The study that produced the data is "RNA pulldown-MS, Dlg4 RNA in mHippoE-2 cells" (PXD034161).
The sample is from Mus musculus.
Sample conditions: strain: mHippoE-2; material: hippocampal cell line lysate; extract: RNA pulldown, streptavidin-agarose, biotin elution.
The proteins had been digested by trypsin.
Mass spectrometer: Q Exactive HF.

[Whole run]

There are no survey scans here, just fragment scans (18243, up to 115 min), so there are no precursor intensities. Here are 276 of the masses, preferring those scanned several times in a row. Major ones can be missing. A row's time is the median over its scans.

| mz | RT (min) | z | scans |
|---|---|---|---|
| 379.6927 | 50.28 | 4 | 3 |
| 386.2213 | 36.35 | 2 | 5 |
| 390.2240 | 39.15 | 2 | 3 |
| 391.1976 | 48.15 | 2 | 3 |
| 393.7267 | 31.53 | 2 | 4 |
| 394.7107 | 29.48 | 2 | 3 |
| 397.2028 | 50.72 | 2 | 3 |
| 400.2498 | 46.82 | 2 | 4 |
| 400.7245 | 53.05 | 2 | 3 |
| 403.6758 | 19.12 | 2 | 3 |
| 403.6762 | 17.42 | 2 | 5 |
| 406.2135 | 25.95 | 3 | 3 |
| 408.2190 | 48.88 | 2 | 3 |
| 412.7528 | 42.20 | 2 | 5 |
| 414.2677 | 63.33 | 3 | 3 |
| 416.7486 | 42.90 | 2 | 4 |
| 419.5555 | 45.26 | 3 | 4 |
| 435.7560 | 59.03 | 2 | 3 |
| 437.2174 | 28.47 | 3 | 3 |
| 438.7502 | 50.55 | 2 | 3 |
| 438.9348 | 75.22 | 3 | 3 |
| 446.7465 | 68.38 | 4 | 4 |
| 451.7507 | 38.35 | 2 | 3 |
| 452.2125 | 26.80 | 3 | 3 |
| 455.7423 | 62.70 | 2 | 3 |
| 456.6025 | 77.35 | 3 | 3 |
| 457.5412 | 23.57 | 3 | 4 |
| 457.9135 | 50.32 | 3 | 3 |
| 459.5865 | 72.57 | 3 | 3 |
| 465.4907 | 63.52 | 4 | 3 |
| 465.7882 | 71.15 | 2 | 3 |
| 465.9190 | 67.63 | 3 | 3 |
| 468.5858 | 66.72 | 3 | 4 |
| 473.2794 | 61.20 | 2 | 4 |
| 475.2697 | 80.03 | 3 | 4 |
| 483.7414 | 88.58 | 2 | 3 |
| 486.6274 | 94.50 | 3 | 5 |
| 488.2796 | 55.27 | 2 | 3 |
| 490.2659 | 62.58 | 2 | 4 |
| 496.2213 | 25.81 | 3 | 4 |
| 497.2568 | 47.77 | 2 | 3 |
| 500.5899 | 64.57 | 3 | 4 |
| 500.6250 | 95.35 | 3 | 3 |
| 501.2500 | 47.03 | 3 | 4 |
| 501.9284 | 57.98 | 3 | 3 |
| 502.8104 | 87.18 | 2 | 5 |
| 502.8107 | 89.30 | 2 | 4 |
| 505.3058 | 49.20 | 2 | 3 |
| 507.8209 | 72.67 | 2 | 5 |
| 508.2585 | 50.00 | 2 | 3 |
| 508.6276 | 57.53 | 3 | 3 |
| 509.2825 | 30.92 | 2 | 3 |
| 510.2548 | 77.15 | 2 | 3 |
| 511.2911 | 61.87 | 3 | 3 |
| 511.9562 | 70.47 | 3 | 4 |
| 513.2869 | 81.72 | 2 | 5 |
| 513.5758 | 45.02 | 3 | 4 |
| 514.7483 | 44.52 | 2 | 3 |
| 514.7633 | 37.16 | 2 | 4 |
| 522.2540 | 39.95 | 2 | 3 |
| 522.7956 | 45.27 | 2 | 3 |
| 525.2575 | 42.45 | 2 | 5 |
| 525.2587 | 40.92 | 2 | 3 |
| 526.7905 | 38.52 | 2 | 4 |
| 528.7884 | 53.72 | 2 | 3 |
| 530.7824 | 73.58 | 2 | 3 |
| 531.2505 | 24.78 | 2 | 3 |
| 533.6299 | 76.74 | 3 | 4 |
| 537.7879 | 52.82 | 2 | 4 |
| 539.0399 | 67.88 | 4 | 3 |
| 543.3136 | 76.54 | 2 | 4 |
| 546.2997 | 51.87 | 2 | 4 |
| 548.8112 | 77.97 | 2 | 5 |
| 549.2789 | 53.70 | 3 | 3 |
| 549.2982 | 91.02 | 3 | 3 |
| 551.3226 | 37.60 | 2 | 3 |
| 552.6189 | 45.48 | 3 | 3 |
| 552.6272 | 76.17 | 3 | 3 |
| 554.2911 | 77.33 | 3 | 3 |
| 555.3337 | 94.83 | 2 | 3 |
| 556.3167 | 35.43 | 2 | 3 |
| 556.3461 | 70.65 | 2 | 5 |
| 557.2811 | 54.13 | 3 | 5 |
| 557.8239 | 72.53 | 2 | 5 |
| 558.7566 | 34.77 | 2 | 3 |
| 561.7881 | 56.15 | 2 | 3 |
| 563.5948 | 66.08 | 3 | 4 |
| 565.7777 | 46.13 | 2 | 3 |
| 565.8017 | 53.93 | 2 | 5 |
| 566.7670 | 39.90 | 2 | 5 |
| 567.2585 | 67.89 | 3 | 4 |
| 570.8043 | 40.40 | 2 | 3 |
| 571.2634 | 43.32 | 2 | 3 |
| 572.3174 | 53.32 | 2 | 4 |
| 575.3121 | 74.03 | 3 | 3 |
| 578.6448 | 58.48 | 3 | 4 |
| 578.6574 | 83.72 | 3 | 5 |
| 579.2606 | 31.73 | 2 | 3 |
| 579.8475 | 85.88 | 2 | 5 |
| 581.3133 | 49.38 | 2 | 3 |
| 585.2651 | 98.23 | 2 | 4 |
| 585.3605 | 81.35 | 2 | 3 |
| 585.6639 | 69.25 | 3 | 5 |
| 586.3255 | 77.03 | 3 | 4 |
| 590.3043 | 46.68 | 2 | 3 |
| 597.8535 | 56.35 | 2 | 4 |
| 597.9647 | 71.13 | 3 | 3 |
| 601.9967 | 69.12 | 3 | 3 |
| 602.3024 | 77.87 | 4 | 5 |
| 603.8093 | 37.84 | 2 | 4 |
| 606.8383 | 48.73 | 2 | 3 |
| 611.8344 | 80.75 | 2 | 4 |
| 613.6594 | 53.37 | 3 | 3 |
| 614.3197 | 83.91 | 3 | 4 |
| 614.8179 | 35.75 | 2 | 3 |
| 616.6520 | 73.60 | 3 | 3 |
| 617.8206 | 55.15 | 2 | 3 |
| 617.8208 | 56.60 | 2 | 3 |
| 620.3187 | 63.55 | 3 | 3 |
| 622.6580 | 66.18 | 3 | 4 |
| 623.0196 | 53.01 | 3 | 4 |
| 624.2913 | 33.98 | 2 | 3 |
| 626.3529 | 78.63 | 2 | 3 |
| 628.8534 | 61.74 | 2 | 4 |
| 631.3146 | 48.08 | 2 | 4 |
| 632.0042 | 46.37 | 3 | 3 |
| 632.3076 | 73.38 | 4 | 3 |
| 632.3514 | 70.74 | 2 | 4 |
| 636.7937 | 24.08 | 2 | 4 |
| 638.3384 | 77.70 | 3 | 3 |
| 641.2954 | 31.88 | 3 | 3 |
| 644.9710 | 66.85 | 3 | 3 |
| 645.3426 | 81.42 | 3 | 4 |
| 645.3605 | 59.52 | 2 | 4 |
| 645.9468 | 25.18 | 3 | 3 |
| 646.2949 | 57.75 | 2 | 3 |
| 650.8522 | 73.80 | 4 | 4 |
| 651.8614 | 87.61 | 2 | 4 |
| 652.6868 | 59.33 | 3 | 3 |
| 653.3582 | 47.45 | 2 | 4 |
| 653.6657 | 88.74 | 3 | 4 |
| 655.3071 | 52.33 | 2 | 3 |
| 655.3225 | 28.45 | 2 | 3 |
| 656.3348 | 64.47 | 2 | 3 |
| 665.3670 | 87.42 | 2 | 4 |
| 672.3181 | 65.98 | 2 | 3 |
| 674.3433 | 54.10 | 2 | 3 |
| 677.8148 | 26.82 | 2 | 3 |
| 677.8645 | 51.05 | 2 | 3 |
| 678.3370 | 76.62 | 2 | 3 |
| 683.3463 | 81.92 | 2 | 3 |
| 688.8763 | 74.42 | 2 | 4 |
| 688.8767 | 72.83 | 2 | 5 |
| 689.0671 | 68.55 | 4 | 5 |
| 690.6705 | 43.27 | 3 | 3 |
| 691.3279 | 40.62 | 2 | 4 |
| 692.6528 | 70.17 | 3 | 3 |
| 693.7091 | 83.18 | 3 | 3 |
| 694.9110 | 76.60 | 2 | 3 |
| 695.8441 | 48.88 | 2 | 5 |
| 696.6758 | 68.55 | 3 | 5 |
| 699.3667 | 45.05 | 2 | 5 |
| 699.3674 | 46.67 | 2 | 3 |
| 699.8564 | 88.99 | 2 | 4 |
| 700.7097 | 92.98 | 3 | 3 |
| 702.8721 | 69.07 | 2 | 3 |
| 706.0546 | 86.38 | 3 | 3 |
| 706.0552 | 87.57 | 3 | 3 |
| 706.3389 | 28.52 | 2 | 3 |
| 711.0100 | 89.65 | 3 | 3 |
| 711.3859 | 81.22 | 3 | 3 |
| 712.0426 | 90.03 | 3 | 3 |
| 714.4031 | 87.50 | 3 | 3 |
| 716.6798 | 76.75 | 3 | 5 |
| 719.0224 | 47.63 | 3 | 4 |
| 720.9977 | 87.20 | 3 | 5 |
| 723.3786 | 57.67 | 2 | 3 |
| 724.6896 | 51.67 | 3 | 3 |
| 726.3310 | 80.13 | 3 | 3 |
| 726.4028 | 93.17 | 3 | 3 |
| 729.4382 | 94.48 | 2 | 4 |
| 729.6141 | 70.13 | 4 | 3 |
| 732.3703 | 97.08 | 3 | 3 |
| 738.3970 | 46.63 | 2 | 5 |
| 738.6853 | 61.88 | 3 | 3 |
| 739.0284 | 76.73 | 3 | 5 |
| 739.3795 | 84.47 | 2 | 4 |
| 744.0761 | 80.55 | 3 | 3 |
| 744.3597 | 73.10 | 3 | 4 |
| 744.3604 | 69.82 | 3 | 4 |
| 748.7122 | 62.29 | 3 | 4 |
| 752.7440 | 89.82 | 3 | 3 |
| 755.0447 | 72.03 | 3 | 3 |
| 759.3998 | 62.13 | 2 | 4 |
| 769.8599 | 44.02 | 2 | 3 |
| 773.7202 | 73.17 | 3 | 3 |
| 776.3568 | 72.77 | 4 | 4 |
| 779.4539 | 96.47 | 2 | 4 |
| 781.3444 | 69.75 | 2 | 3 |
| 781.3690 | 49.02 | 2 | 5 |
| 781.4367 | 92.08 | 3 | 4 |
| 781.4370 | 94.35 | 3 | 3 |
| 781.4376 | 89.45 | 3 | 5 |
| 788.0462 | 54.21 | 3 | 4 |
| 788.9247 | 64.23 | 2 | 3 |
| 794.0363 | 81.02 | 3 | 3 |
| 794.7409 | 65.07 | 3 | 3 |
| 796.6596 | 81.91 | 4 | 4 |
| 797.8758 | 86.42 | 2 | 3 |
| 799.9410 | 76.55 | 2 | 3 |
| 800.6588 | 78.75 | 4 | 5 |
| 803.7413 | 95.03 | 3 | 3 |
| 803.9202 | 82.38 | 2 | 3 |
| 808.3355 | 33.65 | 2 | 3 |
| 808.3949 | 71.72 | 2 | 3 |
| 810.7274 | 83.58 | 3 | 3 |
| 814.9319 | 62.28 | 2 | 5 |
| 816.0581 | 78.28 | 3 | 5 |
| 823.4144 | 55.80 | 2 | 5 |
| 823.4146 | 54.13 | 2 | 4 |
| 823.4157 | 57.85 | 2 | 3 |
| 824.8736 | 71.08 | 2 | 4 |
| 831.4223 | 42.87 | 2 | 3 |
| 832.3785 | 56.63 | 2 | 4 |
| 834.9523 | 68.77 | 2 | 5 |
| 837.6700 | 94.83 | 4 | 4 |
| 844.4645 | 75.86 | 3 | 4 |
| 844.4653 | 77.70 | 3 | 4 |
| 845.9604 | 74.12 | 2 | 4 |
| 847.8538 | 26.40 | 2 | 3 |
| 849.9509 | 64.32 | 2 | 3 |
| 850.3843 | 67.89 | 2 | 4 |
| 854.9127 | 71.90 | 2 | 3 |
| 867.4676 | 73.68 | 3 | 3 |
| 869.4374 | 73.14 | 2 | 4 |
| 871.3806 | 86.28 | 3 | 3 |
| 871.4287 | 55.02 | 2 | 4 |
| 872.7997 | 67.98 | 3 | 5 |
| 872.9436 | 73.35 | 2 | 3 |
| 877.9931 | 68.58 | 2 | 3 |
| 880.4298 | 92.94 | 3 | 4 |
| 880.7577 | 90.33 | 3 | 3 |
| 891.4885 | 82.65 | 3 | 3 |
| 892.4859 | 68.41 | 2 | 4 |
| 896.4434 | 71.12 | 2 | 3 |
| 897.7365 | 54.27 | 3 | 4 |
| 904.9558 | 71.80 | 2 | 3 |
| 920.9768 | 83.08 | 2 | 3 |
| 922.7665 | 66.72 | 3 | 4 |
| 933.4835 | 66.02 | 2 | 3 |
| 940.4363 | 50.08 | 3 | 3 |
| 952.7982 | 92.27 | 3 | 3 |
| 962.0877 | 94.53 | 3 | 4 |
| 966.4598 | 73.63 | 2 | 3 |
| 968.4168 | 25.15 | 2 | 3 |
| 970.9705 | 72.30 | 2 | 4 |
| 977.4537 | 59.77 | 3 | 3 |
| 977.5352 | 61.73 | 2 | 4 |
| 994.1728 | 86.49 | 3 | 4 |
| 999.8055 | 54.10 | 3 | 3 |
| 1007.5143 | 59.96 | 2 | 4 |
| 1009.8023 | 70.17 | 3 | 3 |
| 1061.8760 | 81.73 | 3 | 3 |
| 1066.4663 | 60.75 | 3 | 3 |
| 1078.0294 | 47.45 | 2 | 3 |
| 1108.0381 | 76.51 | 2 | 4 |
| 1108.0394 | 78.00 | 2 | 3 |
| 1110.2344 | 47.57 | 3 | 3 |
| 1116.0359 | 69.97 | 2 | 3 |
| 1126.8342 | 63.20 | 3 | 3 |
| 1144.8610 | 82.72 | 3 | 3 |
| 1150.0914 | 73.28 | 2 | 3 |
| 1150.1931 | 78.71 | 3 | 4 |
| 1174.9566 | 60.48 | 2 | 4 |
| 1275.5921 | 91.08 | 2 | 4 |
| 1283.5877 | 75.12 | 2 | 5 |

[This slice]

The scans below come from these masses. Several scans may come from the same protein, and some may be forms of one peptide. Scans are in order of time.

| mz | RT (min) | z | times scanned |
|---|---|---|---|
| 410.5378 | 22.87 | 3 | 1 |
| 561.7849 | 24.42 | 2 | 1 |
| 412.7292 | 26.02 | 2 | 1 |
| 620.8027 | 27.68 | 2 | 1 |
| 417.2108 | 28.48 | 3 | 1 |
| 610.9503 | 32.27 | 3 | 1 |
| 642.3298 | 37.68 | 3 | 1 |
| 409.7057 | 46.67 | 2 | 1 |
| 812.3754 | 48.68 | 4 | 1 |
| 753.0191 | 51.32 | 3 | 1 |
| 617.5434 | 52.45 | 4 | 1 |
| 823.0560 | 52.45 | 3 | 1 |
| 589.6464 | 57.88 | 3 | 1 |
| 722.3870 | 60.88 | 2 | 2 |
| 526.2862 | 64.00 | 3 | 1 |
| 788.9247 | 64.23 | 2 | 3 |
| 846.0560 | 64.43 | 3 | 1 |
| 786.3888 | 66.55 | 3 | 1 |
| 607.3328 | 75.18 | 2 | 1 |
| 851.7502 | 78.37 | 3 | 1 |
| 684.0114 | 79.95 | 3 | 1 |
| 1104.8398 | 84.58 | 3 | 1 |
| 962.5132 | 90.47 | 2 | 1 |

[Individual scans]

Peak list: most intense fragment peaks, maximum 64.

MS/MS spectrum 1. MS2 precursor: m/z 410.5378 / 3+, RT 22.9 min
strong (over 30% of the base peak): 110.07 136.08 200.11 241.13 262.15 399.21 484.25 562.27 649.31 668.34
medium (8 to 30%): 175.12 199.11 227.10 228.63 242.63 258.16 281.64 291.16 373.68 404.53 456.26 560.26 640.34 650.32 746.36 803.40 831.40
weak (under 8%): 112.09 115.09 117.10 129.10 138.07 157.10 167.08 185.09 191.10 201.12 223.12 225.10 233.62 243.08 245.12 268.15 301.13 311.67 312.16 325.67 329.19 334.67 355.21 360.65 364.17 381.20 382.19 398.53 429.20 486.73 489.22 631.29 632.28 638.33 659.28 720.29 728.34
Leading candidate: TRPEPSYHSR
Confidence in the match: 0.99
Other contenders: none
Source protein: Protein Smaug homolog 2 (Samd4b, Q80XS6)
Peak identities: 110.07: Imm-H, 112.09: Imm-R-NH3, 136.08: Imm-Y, 157.10: internal PS-CO, 167.08: internal PS-H2O, 175.12: y1, 185.09: internal PS, 191.10: y3-H2O++, 199.11: internal PE-CO, 200.11: y3++, 225.10: internal HS, 227.10: internal PE, 233.62: b4-H2O++, 241.13: b2-NH3, 242.63: b4++, 245.12: y2-NH3, 258.16: b2, 262.15: y2, 281.64: y4++, 291.16: b5++, 301.13: internal YH, 325.67: b6-H2O++, 334.67: b6++, 355.21: b3, 373.68: y6++, 381.20: y3-H2O, 382.19: y3-NH3, 399.21: y3, 404.53: precursor-H2O+++, 429.20: y7-H2O++, 456.26: a4, 484.25: b4, 486.73: y8++, 562.27: y4, 631.29: y5-H2O, 632.28: y5-NH3, 640.34: a6, 649.31: y5, 650.32: b6-H2O, 668.34: b6, 728.34: y6-H2O, 746.36: y6, 803.40: a7, 831.40: b7
Probably mixed in: VC[+57.0215]AC[+57.0215]PGR (2+, m/z 410.18): 329.19: y3, 489.22: y4, 560.26: y5, 720.29: y6

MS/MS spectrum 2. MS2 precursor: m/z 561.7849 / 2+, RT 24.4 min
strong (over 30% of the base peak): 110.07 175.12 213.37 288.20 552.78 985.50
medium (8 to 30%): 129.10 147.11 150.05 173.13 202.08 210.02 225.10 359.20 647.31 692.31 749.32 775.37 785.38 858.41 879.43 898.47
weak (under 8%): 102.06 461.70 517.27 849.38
Leading candidate: HSLTGHSDIR
Confidence in the match: 0.99
Other contenders: none
Source protein: Serine/threonine-protein kinase SIK3 (Sik3, Q6P4S6)
Peak identities: 110.07: Imm-H, 175.12: y1, 225.10: b2, 288.20: y2, 552.78: precursor-H2O++, 785.38: y7, 898.47: y8, 985.50: y9

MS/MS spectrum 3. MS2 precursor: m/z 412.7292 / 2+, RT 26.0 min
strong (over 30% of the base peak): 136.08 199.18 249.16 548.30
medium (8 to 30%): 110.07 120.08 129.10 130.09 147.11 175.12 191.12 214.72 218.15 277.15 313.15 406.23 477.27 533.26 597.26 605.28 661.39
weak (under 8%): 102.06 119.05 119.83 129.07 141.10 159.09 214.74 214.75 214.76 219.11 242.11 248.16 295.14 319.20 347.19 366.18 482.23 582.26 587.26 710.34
Leading candidate: YIAASTAK
Confidence in the match: 0.99
Other contenders: none
Source protein: tRNA (guanine(27)-N(2))-dimethyltransferase (Trmt1l, A2RSY6)
Peak identities: 129.10: y1-H2O, 130.09: y1-NH3, 136.08: Imm-Y, 147.11: y1, 218.15: y2, 249.16: a2, 277.15: b2, 319.20: y3, 406.23: y4, 477.27: y5, 548.30: y6, 661.39: y7

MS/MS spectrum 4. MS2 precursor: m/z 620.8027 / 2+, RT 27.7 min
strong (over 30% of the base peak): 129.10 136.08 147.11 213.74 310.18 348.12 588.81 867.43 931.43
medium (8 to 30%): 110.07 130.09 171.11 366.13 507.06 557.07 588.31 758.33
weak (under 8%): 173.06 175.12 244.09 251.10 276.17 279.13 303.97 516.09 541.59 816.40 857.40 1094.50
Leading candidate: NKSLQMNDYK
Confidence in the match: 0.55
Other contenders: none
Source protein: Mediator of RNA polymerase II transcription subunit 23 (Med23, Q80YQ2), if the peptide is right
Peak identities: 129.10: y1-H2O, 130.09: y1-NH3, 136.08: Imm-Y, 147.11: y1, 310.18: y2, 816.40: b7, 931.43: b8, 1094.50: b9

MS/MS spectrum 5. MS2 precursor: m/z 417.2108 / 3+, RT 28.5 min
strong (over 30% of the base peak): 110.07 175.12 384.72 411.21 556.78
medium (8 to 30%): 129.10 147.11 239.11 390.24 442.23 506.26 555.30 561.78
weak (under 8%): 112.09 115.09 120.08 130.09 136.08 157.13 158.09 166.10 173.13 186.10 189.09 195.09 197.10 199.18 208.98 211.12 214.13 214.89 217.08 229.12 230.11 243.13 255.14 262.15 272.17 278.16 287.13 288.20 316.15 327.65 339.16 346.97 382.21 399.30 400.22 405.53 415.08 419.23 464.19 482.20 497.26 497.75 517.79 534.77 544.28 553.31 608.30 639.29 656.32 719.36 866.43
Leading candidate: HTQN[+0.9840]GRPWPR
Confidence in the match: 0.99
Other contenders: none
Source protein: RNA-binding motif, single-stranded-interacting protein 3 (Rbms3, Q8BWL5)
Peak identities: 110.07: Imm-H, 112.09: Imm-R-NH3, 158.09: y1-NH3, 175.12: y1, 211.12: a2, 214.13: internal GR, 230.11: internal TQ, 239.11: b2, 255.14: y2-NH3, 272.17: y2, 278.16: y4++, 339.16: b6-H2O++, 384.72: y6++, 411.21: precursor-H2O+++, 442.23: y7++, 464.19: b4-H2O, 482.20: b4, 497.75: y8-NH3++, 506.26: y8++, 555.30: y4, 556.78: y9++, 866.43: y7-NH3

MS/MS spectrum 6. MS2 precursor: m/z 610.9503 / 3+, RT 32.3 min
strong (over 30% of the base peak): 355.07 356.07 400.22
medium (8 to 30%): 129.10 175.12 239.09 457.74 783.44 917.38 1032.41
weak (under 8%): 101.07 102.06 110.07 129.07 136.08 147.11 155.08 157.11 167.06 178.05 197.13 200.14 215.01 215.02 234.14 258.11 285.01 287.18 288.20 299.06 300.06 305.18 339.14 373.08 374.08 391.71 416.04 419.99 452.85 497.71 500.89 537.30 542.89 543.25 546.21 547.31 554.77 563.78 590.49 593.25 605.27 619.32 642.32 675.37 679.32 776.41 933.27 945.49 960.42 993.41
Leading candidate: RQEEVC[+57.0215]DDPEELRR
Confidence in the match: 0.90
Other contenders: none
Source protein: NAD-dependent protein deacetylase sirtuin-7 (Sirt7, Q8BKJ9)
Peak identities: 101.07: Imm-Q, 102.06: Imm-E, 157.11: y1-H2O, 175.12: y1, 258.11: internal QE, 287.18: y4++, 391.71: y6-NH3++, 400.22: y6++, 457.74: y7++, 543.25: b4, 605.27: precursor-NH3+++, 642.32: b5, 917.38: b7, 1032.41: b8
Probably mixed in: GGGGGGGGPGGEQETQELASK (3+, m/z 610.61): 147.11: y1, 234.14: y2, 305.18: y3, 547.31: y5, 675.37: y6, 776.41: y7

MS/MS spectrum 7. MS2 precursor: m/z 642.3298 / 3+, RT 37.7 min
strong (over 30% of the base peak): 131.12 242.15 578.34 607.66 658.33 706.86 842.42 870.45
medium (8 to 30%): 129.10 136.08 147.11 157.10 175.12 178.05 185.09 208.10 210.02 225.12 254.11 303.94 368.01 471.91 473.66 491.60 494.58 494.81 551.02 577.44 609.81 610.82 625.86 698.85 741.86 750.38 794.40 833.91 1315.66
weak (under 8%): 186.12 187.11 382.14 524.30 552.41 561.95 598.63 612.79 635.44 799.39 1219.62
Leading candidate: IQPSSPPPNHPSNHLFR
Confidence in the match: 0.90
Other contenders: none
Source protein: Serine/threonine-protein kinase SIK3 (Sik3, Q6P4S6)
Peak identities: 157.10: internal PS-CO, 175.12: y1, 185.09: internal PS, 225.12: b2-NH3, 242.15: b2, 561.95: y15+++, 609.81: y10++, 658.33: y11++, 706.86: y12++, 741.86: y13-NH3++, 750.38: y13++, 833.91: y15-NH3++, 842.42: y15++, 870.45: y7, 1315.66: y11

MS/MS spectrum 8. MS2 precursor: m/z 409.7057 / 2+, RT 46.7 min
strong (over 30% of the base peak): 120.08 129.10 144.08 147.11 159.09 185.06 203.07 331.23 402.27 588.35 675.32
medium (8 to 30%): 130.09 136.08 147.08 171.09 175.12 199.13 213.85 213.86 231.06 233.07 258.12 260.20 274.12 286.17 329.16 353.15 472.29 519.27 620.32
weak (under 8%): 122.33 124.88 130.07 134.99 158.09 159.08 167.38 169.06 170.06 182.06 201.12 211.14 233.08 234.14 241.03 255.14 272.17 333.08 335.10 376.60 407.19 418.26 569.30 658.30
Leading candidate: DDWAALK
Confidence in the match: 0.99
Other contenders: none
Source protein: NAD-dependent protein deacetylase sirtuin-7 (Sirt7, Q8BKJ9)
Peak identities: 129.10: y1-H2O, 130.09: y1-NH3, 147.11: y1, 159.09: Imm-W, 203.07: a2, 231.06: b2, 258.12: internal WA, 260.20: y2, 286.17: y5-NH3++, 329.16: internal WAA, 331.23: y3, 402.27: y4, 588.35: y5

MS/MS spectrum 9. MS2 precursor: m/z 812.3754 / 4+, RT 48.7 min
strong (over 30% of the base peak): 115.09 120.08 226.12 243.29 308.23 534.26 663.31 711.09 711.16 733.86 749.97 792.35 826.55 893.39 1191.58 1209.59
Leading candidate: AAFTTPDHAPLSPQSSVASSGSEQTEEQGSSR
Confidence in the match: 0.60
Other contenders: none
Source protein: Protein Smaug homolog 2 (Samd4b, Q80XS6), if the peptide is right
Peak identities: 115.09: a2, 120.08: Imm-F, 226.12: internal PQ, 534.26: y5, 663.31: y6, 792.35: y7, 893.39: y8, 1191.58: b12-H2O, 1209.59: b12

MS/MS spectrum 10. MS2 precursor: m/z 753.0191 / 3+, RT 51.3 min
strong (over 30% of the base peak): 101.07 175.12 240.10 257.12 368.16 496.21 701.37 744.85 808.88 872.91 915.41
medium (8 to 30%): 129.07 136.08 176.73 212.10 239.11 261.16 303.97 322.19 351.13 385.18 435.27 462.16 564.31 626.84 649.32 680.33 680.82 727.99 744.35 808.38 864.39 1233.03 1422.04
Leading candidate: [-17.0265]-QQQQQQQQQQEYHELFR
Confidence in the match: 0.99
Other contenders: none
Source protein: Serine/threonine-protein kinase SIK3 (Sik3, Q6P4S6)
Peak identities: 101.07: Imm-Q, 136.08: Imm-Y, 175.12: y1, 212.10: a2, 240.10: b2, 257.12: internal QQ, 261.16: internal LF, 322.19: y2, 351.13: b3-NH3, 368.16: b3, 385.18: internal QQQ, 435.27: y3, 496.21: b4, 564.31: y4, 680.33: y10-H2O++, 680.82: y10-NH3++, 701.37: y5, 744.35: y11-H2O++, 744.85: y11-NH3++, 808.38: y12-H2O++, 808.88: y12-NH3++, 872.91: y13-NH3++

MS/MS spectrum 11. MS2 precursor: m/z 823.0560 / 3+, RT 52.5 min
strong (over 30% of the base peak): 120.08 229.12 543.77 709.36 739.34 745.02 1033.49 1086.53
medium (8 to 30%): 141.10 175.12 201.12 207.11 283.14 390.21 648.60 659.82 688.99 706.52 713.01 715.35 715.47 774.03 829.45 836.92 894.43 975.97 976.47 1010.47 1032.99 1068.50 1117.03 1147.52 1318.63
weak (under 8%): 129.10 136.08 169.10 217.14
Leading candidate: FSPANYDQAHLHPHLFSDQSR
Confidence in the match: 0.99
Other contenders: none
Source protein: Serine/threonine-protein kinase SIK3 (Sik3, Q6P4S6)
Peak identities: 120.08: Imm-F, 136.08: Imm-Y, 175.12: y1, 207.11: a2, 283.14: internal PAN, 390.21: y3, 543.77: y9++, 739.34: y6, 745.02: y19+++, 836.92: y14++, 894.43: y15++, 975.97: y16++, 976.47: y16++ 13C, 1032.99: y17++, 1033.49: y17++ 13C, 1068.50: y18++, 1086.53: y9, 1117.03: y19++

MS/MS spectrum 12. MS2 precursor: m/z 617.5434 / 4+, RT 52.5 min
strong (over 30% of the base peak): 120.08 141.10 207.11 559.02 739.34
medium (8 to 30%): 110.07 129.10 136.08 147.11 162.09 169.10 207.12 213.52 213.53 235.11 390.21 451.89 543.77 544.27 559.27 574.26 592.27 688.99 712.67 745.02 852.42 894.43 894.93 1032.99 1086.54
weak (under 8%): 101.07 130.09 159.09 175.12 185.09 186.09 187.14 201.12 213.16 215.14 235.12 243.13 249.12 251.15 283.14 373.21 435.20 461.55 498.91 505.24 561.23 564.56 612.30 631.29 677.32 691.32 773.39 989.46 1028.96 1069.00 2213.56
The same neutral mass as scan 11, at another charge and at about the same time. Shared peaks include that scan's y1, y3, y6, y9, y9++, y15++, y17++ and y19+++.
Leading candidate: FSPANYDQAHLHPHLFSDQSR
Confidence in the match: 0.99
Other contenders: none
Source protein: Serine/threonine-protein kinase SIK3 (Sik3, Q6P4S6)
Peak identities: 101.07: Imm-Q, 110.07: Imm-H, 120.08: Imm-F, 136.08: Imm-Y, 141.10: internal PA-CO, 169.10: internal PA, 175.12: y1, 185.09: internal SP, 186.09: internal AN, 207.11: a2, 207.12: internal HP-CO, 235.11: b2, 235.12: internal HP, 251.15: internal HL, 283.14: internal PAN, 390.21: y3, 505.24: y4, 543.77: y9++, 544.27: y9++ 13C, 559.02: y19++++, 559.27: y19++++ 13C, 561.23: internal PANYD, 574.26: y5-H2O, 592.27: y5, 612.30: y10++, 688.99: y17+++, 691.32: b12++, 712.67: y18+++, 739.34: y6, 745.02: y19+++, 852.42: y7, 894.43: y15++, 894.93: y15++ 13C, 989.46: y8, 1032.99: y17++, 1086.54: y9

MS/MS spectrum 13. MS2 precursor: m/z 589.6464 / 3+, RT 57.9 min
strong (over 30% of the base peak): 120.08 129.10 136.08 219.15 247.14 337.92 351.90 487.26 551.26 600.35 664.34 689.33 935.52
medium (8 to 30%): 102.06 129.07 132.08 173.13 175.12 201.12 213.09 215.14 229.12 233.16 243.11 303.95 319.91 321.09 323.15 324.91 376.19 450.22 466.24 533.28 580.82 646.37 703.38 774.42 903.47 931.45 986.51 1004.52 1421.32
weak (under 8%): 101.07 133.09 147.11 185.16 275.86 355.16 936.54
Leading candidate: RYNVLGAETVLTQM[+15.9949]R
Confidence in the match: 0.99
Other contenders: none
Source protein: Heterogeneous nuclear ribonucleoprotein U-like protein 2 (Hnrnpul2, Q00PI9)
Peak identities: 101.07: Imm-Q, 102.06: Imm-E, 136.08: Imm-Y, 175.12: y1, 450.22: y3, 487.26: y4-CH4SO, 533.28: b4, 551.26: y4, 600.35: y5-CH4SO, 646.37: b5, 664.34: y5, 703.38: b6, 774.42: b7, 903.47: b8, 986.51: b9-H2O, 1004.52: b9

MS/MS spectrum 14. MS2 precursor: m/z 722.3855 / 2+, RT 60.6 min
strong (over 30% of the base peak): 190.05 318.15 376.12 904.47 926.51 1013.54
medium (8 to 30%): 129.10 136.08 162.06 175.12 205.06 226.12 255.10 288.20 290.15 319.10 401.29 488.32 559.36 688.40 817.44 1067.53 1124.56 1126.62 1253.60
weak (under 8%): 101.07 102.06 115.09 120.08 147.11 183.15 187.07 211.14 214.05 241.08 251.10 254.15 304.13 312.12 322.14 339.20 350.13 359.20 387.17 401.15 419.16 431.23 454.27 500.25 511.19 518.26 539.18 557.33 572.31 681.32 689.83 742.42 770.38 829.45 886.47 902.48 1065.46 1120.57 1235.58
Leading candidate: M[+15.9949]GLLSPSGIGGVSPR
Confidence in the match: 0.99
Other contenders: none
Source protein: Protein Smaug homolog 2 (Samd4b, Q80XS6)
Peak identities: 175.12: y1, 205.06: b2, 254.15: b3-CH4SO, 290.15: a3, 318.15: b3, 359.20: y3, 431.23: b4, 454.27: b5-CH4SO, 500.25: b5-H2O, 518.26: b5, 572.31: y6, 742.42: y8, 829.45: y9, 926.51: y10, 1013.54: y11, 1126.62: y12

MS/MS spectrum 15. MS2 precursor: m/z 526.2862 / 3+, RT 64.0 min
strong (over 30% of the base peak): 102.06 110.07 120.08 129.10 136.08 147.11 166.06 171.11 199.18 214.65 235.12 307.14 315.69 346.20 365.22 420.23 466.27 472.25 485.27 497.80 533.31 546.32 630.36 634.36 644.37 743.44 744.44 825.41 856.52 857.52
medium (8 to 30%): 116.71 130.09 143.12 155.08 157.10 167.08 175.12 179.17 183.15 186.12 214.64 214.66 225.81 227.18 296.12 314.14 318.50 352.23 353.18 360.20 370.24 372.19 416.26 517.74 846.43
Leading candidate: TPPGIPAPSEPLLC[+57.0215]K
Confidence in the match: 0.99
Other contenders: none
Source protein: RNA-binding motif, single-stranded-interacting protein 3 (Rbms3, Q8BWL5)
Peak identities: 102.06: Imm-E, 129.10: y1-H2O, 130.09: y1-NH3, 147.11: y1, 171.11: a2, 296.12: internal PSE-H2O, 307.14: y2, 314.14: internal PSE, 315.69: y5++, 353.18: b4, 365.22: internal PPGI, 420.23: y3, 466.27: b5, 472.25: y8++, 533.31: y4, 630.36: y5, 634.36: b7, 846.43: y7
Probably mixed in: AGKLDPHLVLDQLR (3+, m/z 525.64): 175.12: y1, 370.24: b4, 416.26: y3, 485.27: b5, 644.37: y5, 743.44: y6, 856.52: y7

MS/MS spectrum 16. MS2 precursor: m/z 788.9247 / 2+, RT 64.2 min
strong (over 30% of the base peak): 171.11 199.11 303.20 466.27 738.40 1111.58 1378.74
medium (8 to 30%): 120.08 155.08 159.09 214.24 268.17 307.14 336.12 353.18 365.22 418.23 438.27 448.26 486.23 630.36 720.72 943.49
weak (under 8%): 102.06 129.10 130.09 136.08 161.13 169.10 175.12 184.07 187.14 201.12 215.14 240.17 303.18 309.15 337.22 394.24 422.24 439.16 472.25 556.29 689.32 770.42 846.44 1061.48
Same neutral mass as scan 15, in a different charge state and at about the same time. Shared peaks include scan 15's b4, b5, y2, y5, y7 and y8++.
Leading candidate: TPPGIPAPSEPLLC[+57.0215]K
Confidence in the match: 0.99
Other contenders: none
Source protein: RNA-binding motif, single-stranded-interacting protein 3 (Rbms3, Q8BWL5)
Peak identities: 102.06: Imm-E, 129.10: y1-H2O, 130.09: y1-NH3, 155.08: internal PG, 169.10: internal PA, 171.11: a2, 199.11: b2, 268.17: a3, 307.14: y2, 353.18: b4, 365.22: internal PPGI, 438.27: a5, 448.26: b5-H2O, 466.27: b5, 472.25: y8++, 556.29: y10++, 630.36: y5, 738.40: y14++, 846.44: y7, 943.49: y8, 1111.58: y10, 1378.74: y13

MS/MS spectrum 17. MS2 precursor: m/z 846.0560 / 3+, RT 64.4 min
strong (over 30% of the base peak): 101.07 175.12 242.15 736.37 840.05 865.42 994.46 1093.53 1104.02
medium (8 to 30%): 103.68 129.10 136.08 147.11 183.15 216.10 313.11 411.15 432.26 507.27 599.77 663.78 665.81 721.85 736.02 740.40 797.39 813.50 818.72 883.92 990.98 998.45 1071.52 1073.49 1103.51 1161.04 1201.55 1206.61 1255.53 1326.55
Leading candidate: QSDPLNDDVLLAM[+15.9949]EDM[+15.9949]GLDKER
Confidence in the match: 0.90
Other contenders: none
Source protein: Serine/threonine-protein kinase SIK3 (Sik3, Q6P4S6)
Peak identities: 101.07: a1, 175.12: y1, 216.10: b2, 313.11: b3-H2O, 411.15: b4-NH3, 432.26: y3, 663.78: y11++, 736.02: y19+++, 840.05: precursor-H2O+++, 883.92: y15++, 998.45: y17++, 1071.52: y19-CH4SO++, 1103.51: y19++, 1161.04: y20++, 1255.53: y10, 1326.55: y11
Probably mixed in: LQEDKEQMAQQLVEETQGFQR (3+, m/z 845.74): 242.15: b2, 507.27: y4, 865.42: y7, 994.46: y8, 1073.49: b9, 1093.53: y9, 1201.55: b10, 1206.61: y10

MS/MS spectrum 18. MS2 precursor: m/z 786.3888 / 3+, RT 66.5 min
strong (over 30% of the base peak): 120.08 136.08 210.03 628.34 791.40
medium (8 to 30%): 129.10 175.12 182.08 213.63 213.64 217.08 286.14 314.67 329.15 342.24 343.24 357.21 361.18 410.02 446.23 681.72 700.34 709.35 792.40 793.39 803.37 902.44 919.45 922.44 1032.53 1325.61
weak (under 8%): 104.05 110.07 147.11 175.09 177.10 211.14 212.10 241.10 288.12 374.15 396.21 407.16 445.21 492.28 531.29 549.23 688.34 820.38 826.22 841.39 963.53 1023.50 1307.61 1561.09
Leading candidate: unidentified

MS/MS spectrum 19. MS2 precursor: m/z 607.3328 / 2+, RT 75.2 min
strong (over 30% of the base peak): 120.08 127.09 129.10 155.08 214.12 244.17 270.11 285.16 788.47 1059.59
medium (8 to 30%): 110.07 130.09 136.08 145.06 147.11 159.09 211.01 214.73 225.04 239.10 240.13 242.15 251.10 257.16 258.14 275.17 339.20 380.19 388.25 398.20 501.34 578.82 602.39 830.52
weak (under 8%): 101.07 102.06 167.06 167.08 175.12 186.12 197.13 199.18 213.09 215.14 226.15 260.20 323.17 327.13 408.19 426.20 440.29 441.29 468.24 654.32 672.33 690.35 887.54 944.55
Leading candidate: GPN[+0.9840]GVWTLLQK
Confidence in the match: 0.99
Other contenders: none
Source protein: NAD-dependent protein deacetylase sirtuin-7 (Sirt7, Q8BKJ9)
Peak identities: 101.07: Imm-Q, 127.09: a2, 129.10: y1-H2O, 130.09: y1-NH3, 147.11: y1, 155.08: b2, 159.09: Imm-W, 197.13: internal TL-H2O, 213.09: internal PN[+0.9840], 215.14: internal TL, 242.15: internal LQ, 257.16: y2-H2O, 258.14: y2-NH3, 270.11: b3, 275.17: y2, 327.13: b4, 388.25: y3, 398.20: a5, 408.19: b5-H2O, 426.20: b5, 501.34: y4, 578.82: y10++, 602.39: y5, 788.47: y6, 887.54: y7, 944.55: y8, 1059.59: y9

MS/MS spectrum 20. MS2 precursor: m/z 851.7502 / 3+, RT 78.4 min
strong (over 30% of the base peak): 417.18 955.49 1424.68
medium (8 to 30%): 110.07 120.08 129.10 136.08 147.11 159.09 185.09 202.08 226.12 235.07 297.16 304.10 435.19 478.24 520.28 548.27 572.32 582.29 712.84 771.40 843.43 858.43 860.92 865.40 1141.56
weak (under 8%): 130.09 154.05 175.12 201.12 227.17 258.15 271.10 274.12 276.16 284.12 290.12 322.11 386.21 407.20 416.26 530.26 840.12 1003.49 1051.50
Leading candidate: SM[+15.9949]SLIPTSPQAPGEWPSPEELGAR
Confidence in the match: 0.99
Other contenders: none
Source protein: Protein Smaug homolog 2 (Samd4b, Q80XS6)
Peak identities: 159.09: Imm-W, 175.12: y1, 185.09: internal SP, 201.12: internal SL, 226.12: internal PQ, 227.17: internal LI, 235.07: b2, 284.12: internal PGE, 297.16: internal PQA, 304.10: b3-H2O, 322.11: b3, 386.21: y7++, 407.20: a4, 416.26: y4, 417.18: b4-H2O, 435.19: b4, 478.24: y9++, 520.28: a5, 530.26: b5-H2O, 548.27: b5, 582.29: internal PTSPQA, 712.84: y13++, 771.40: y7, 858.43: y8, 860.92: y16++, 955.49: y9, 1003.49: y19++, 1141.56: y10, 1424.68: y13

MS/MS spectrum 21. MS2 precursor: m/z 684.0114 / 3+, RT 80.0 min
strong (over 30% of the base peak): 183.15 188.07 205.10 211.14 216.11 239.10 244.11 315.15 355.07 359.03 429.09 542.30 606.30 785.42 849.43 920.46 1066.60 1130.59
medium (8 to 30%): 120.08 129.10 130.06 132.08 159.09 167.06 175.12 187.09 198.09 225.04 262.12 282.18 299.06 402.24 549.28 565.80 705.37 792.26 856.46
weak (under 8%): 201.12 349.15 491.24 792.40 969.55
Leading candidate: GWAFGSNSLPIAGSVGM[+15.9949]GVAR
Confidence in the match: 0.99
Other contenders: none
Source protein: Protein Smaug homolog 2 (Samd4b, Q80XS6)
Peak identities: 120.08: Imm-F, 159.09: Imm-W, 175.12: y1, 183.15: internal LP-CO, 201.12: internal SL, 205.10: internal FG, 211.14: internal LP, 216.11: a2, 244.11: b2, 282.18: internal PIA, 315.15: b3, 402.24: y4, 542.30: y6-CH4SO, 549.28: y5, 565.80: y12++, 606.30: y6, 705.37: y7, 785.42: y9-CH4SO, 792.40: y8, 849.43: y9, 856.46: y10-CH4SO, 920.46: y10, 969.55: y11-CH4SO, 1066.60: y12-CH4SO, 1130.59: y12

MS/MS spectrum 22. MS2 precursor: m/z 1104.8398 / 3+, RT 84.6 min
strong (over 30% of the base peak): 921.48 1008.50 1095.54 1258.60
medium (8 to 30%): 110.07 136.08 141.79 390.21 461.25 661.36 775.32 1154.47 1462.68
Leading candidate: EGEAGM[+15.9949]ALTYDPTAALQN[+0.9840]GFYSSPYSLATNR
Confidence in the match: 0.75
Other contenders: EGEAGM[+15.9949]ALTYDPTAALQNGFYSSPYSLATNR with an M+1 precursor 0.10
The 1 Da shift has two readings: isotope or deamidation.
Source protein: RNA-binding motif, single-stranded-interacting protein 3 (Rbms3, Q8BWL5)
Peak identities, taking the likeliest candidate: 136.08: Imm-Y, 390.21: y3, 461.25: y4, 661.36: y6, 775.32: b8, 921.48: y8, 1008.50: y9, 1095.54: y10, 1154.47: b11, 1258.60: y11, 1462.68: y13

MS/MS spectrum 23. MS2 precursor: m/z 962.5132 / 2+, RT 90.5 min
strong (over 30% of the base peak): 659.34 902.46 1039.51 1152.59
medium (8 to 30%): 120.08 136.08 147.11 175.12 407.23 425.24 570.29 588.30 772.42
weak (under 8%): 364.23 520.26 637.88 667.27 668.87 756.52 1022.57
Leading candidate: [-17.0265]-QLLSYALIHPATTLEDR
Confidence in the match: 0.90
Other contenders: none
Source protein: Protein Smaug homolog 2 (Samd4b, Q80XS6)
Peak identities: 136.08: Imm-Y, 175.12: y1, 364.23: internal LIH, 407.23: b4-H2O, 425.24: b4, 520.26: y9++, 570.29: b5-H2O, 588.30: b5, 659.34: b6, 668.87: y12++, 772.42: b7, 902.46: y8, 1022.57: b9, 1039.51: y9, 1152.59: y10

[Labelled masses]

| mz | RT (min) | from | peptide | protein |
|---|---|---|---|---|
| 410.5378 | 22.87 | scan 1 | TRPEPSYHSR | Samd4b |
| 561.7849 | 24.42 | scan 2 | HSLTGHSDIR | Sik3 |
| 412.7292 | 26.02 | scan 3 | YIAASTAK | Trmt1l |
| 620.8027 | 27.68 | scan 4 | NKSLQMNDYK (uncertain) | Med23, if the peptide is right |
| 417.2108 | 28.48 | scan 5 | HTQN[+0.9840]GRPWPR | Rbms3 |
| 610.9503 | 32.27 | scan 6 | RQEEVC[+57.0215]DDPEELRR | Sirt7 |
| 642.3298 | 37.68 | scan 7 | IQPSSPPPNHPSNHLFR | Sik3 |
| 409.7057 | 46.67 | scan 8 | DDWAALK | Sirt7 |
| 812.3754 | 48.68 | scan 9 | AAFTTPDHAPLSPQSSVASSGSEQTEEQGSSR (uncertain) | Samd4b, if the peptide is right |
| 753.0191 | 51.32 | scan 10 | [-17.0265]-QQQQQQQQQQEYHELFR | Sik3 |
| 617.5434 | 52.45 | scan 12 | FSPANYDQAHLHPHLFSDQSR | Sik3 |
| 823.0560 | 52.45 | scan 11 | FSPANYDQAHLHPHLFSDQSR | Sik3 |
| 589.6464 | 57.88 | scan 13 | RYNVLGAETVLTQM[+15.9949]R | Hnrnpul2 |
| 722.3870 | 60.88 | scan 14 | M[+15.9949]GLLSPSGIGGVSPR | Samd4b |
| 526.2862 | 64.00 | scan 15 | TPPGIPAPSEPLLC[+57.0215]K | Rbms3 |
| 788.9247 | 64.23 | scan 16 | TPPGIPAPSEPLLC[+57.0215]K | Rbms3 |
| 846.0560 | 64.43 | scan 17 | QSDPLNDDVLLAM[+15.9949]EDM[+15.9949]GLDKER | Sik3 |
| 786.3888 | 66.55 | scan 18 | unknown | - |
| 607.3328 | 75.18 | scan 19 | GPN[+0.9840]GVWTLLQK | Sirt7 |
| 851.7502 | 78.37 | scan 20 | SM[+15.9949]SLIPTSPQAPGEWPSPEELGAR | Samd4b |
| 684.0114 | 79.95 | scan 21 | GWAFGSNSLPIAGSVGM[+15.9949]GVAR | Samd4b |
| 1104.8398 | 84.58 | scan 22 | EGEAGM[+15.9949]ALTYDPTAALQN[+0.9840]GFYSSPYSLATNR (uncertain) | Rbms3 |
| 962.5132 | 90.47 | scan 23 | [-17.0265]-QLLSYALIHPATTLEDR | Samd4b |

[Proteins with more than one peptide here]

- Scans 1, 14, 20, 21 and 23: 5 peptides of Protein Smaug homolog 2 (Samd4b, Q80XS6). These scans cover residues 124-140, 160-169, 236-259, 543-563 and 581-595 of its 687 residues. Scan 9 may belong here too.
- Scans 2, 7, 10, 11, 12 and 17: 5 peptides of Serine/threonine-protein kinase SIK3 (Sik3, Q6P4S6). These scans cover residues 341-362, 775-791, 928-948, 1025-1034 and 1052-1068 of its 1369 residues.
- Scans 5, 15, 16 and 22: 3 peptides of RNA-binding motif, single-stranded-interacting protein 3 (Rbms3, Q8BWL5). These scans cover residues 202-216 and 231-271 of its 431 residues.
- Scans 6, 8 and 19: 3 peptides of NAD-dependent protein deacetylase sirtuin-7 (Sirt7, Q8BKJ9). These scans cover residues 75-88, 122-132 and 305-311 of its 402 residues.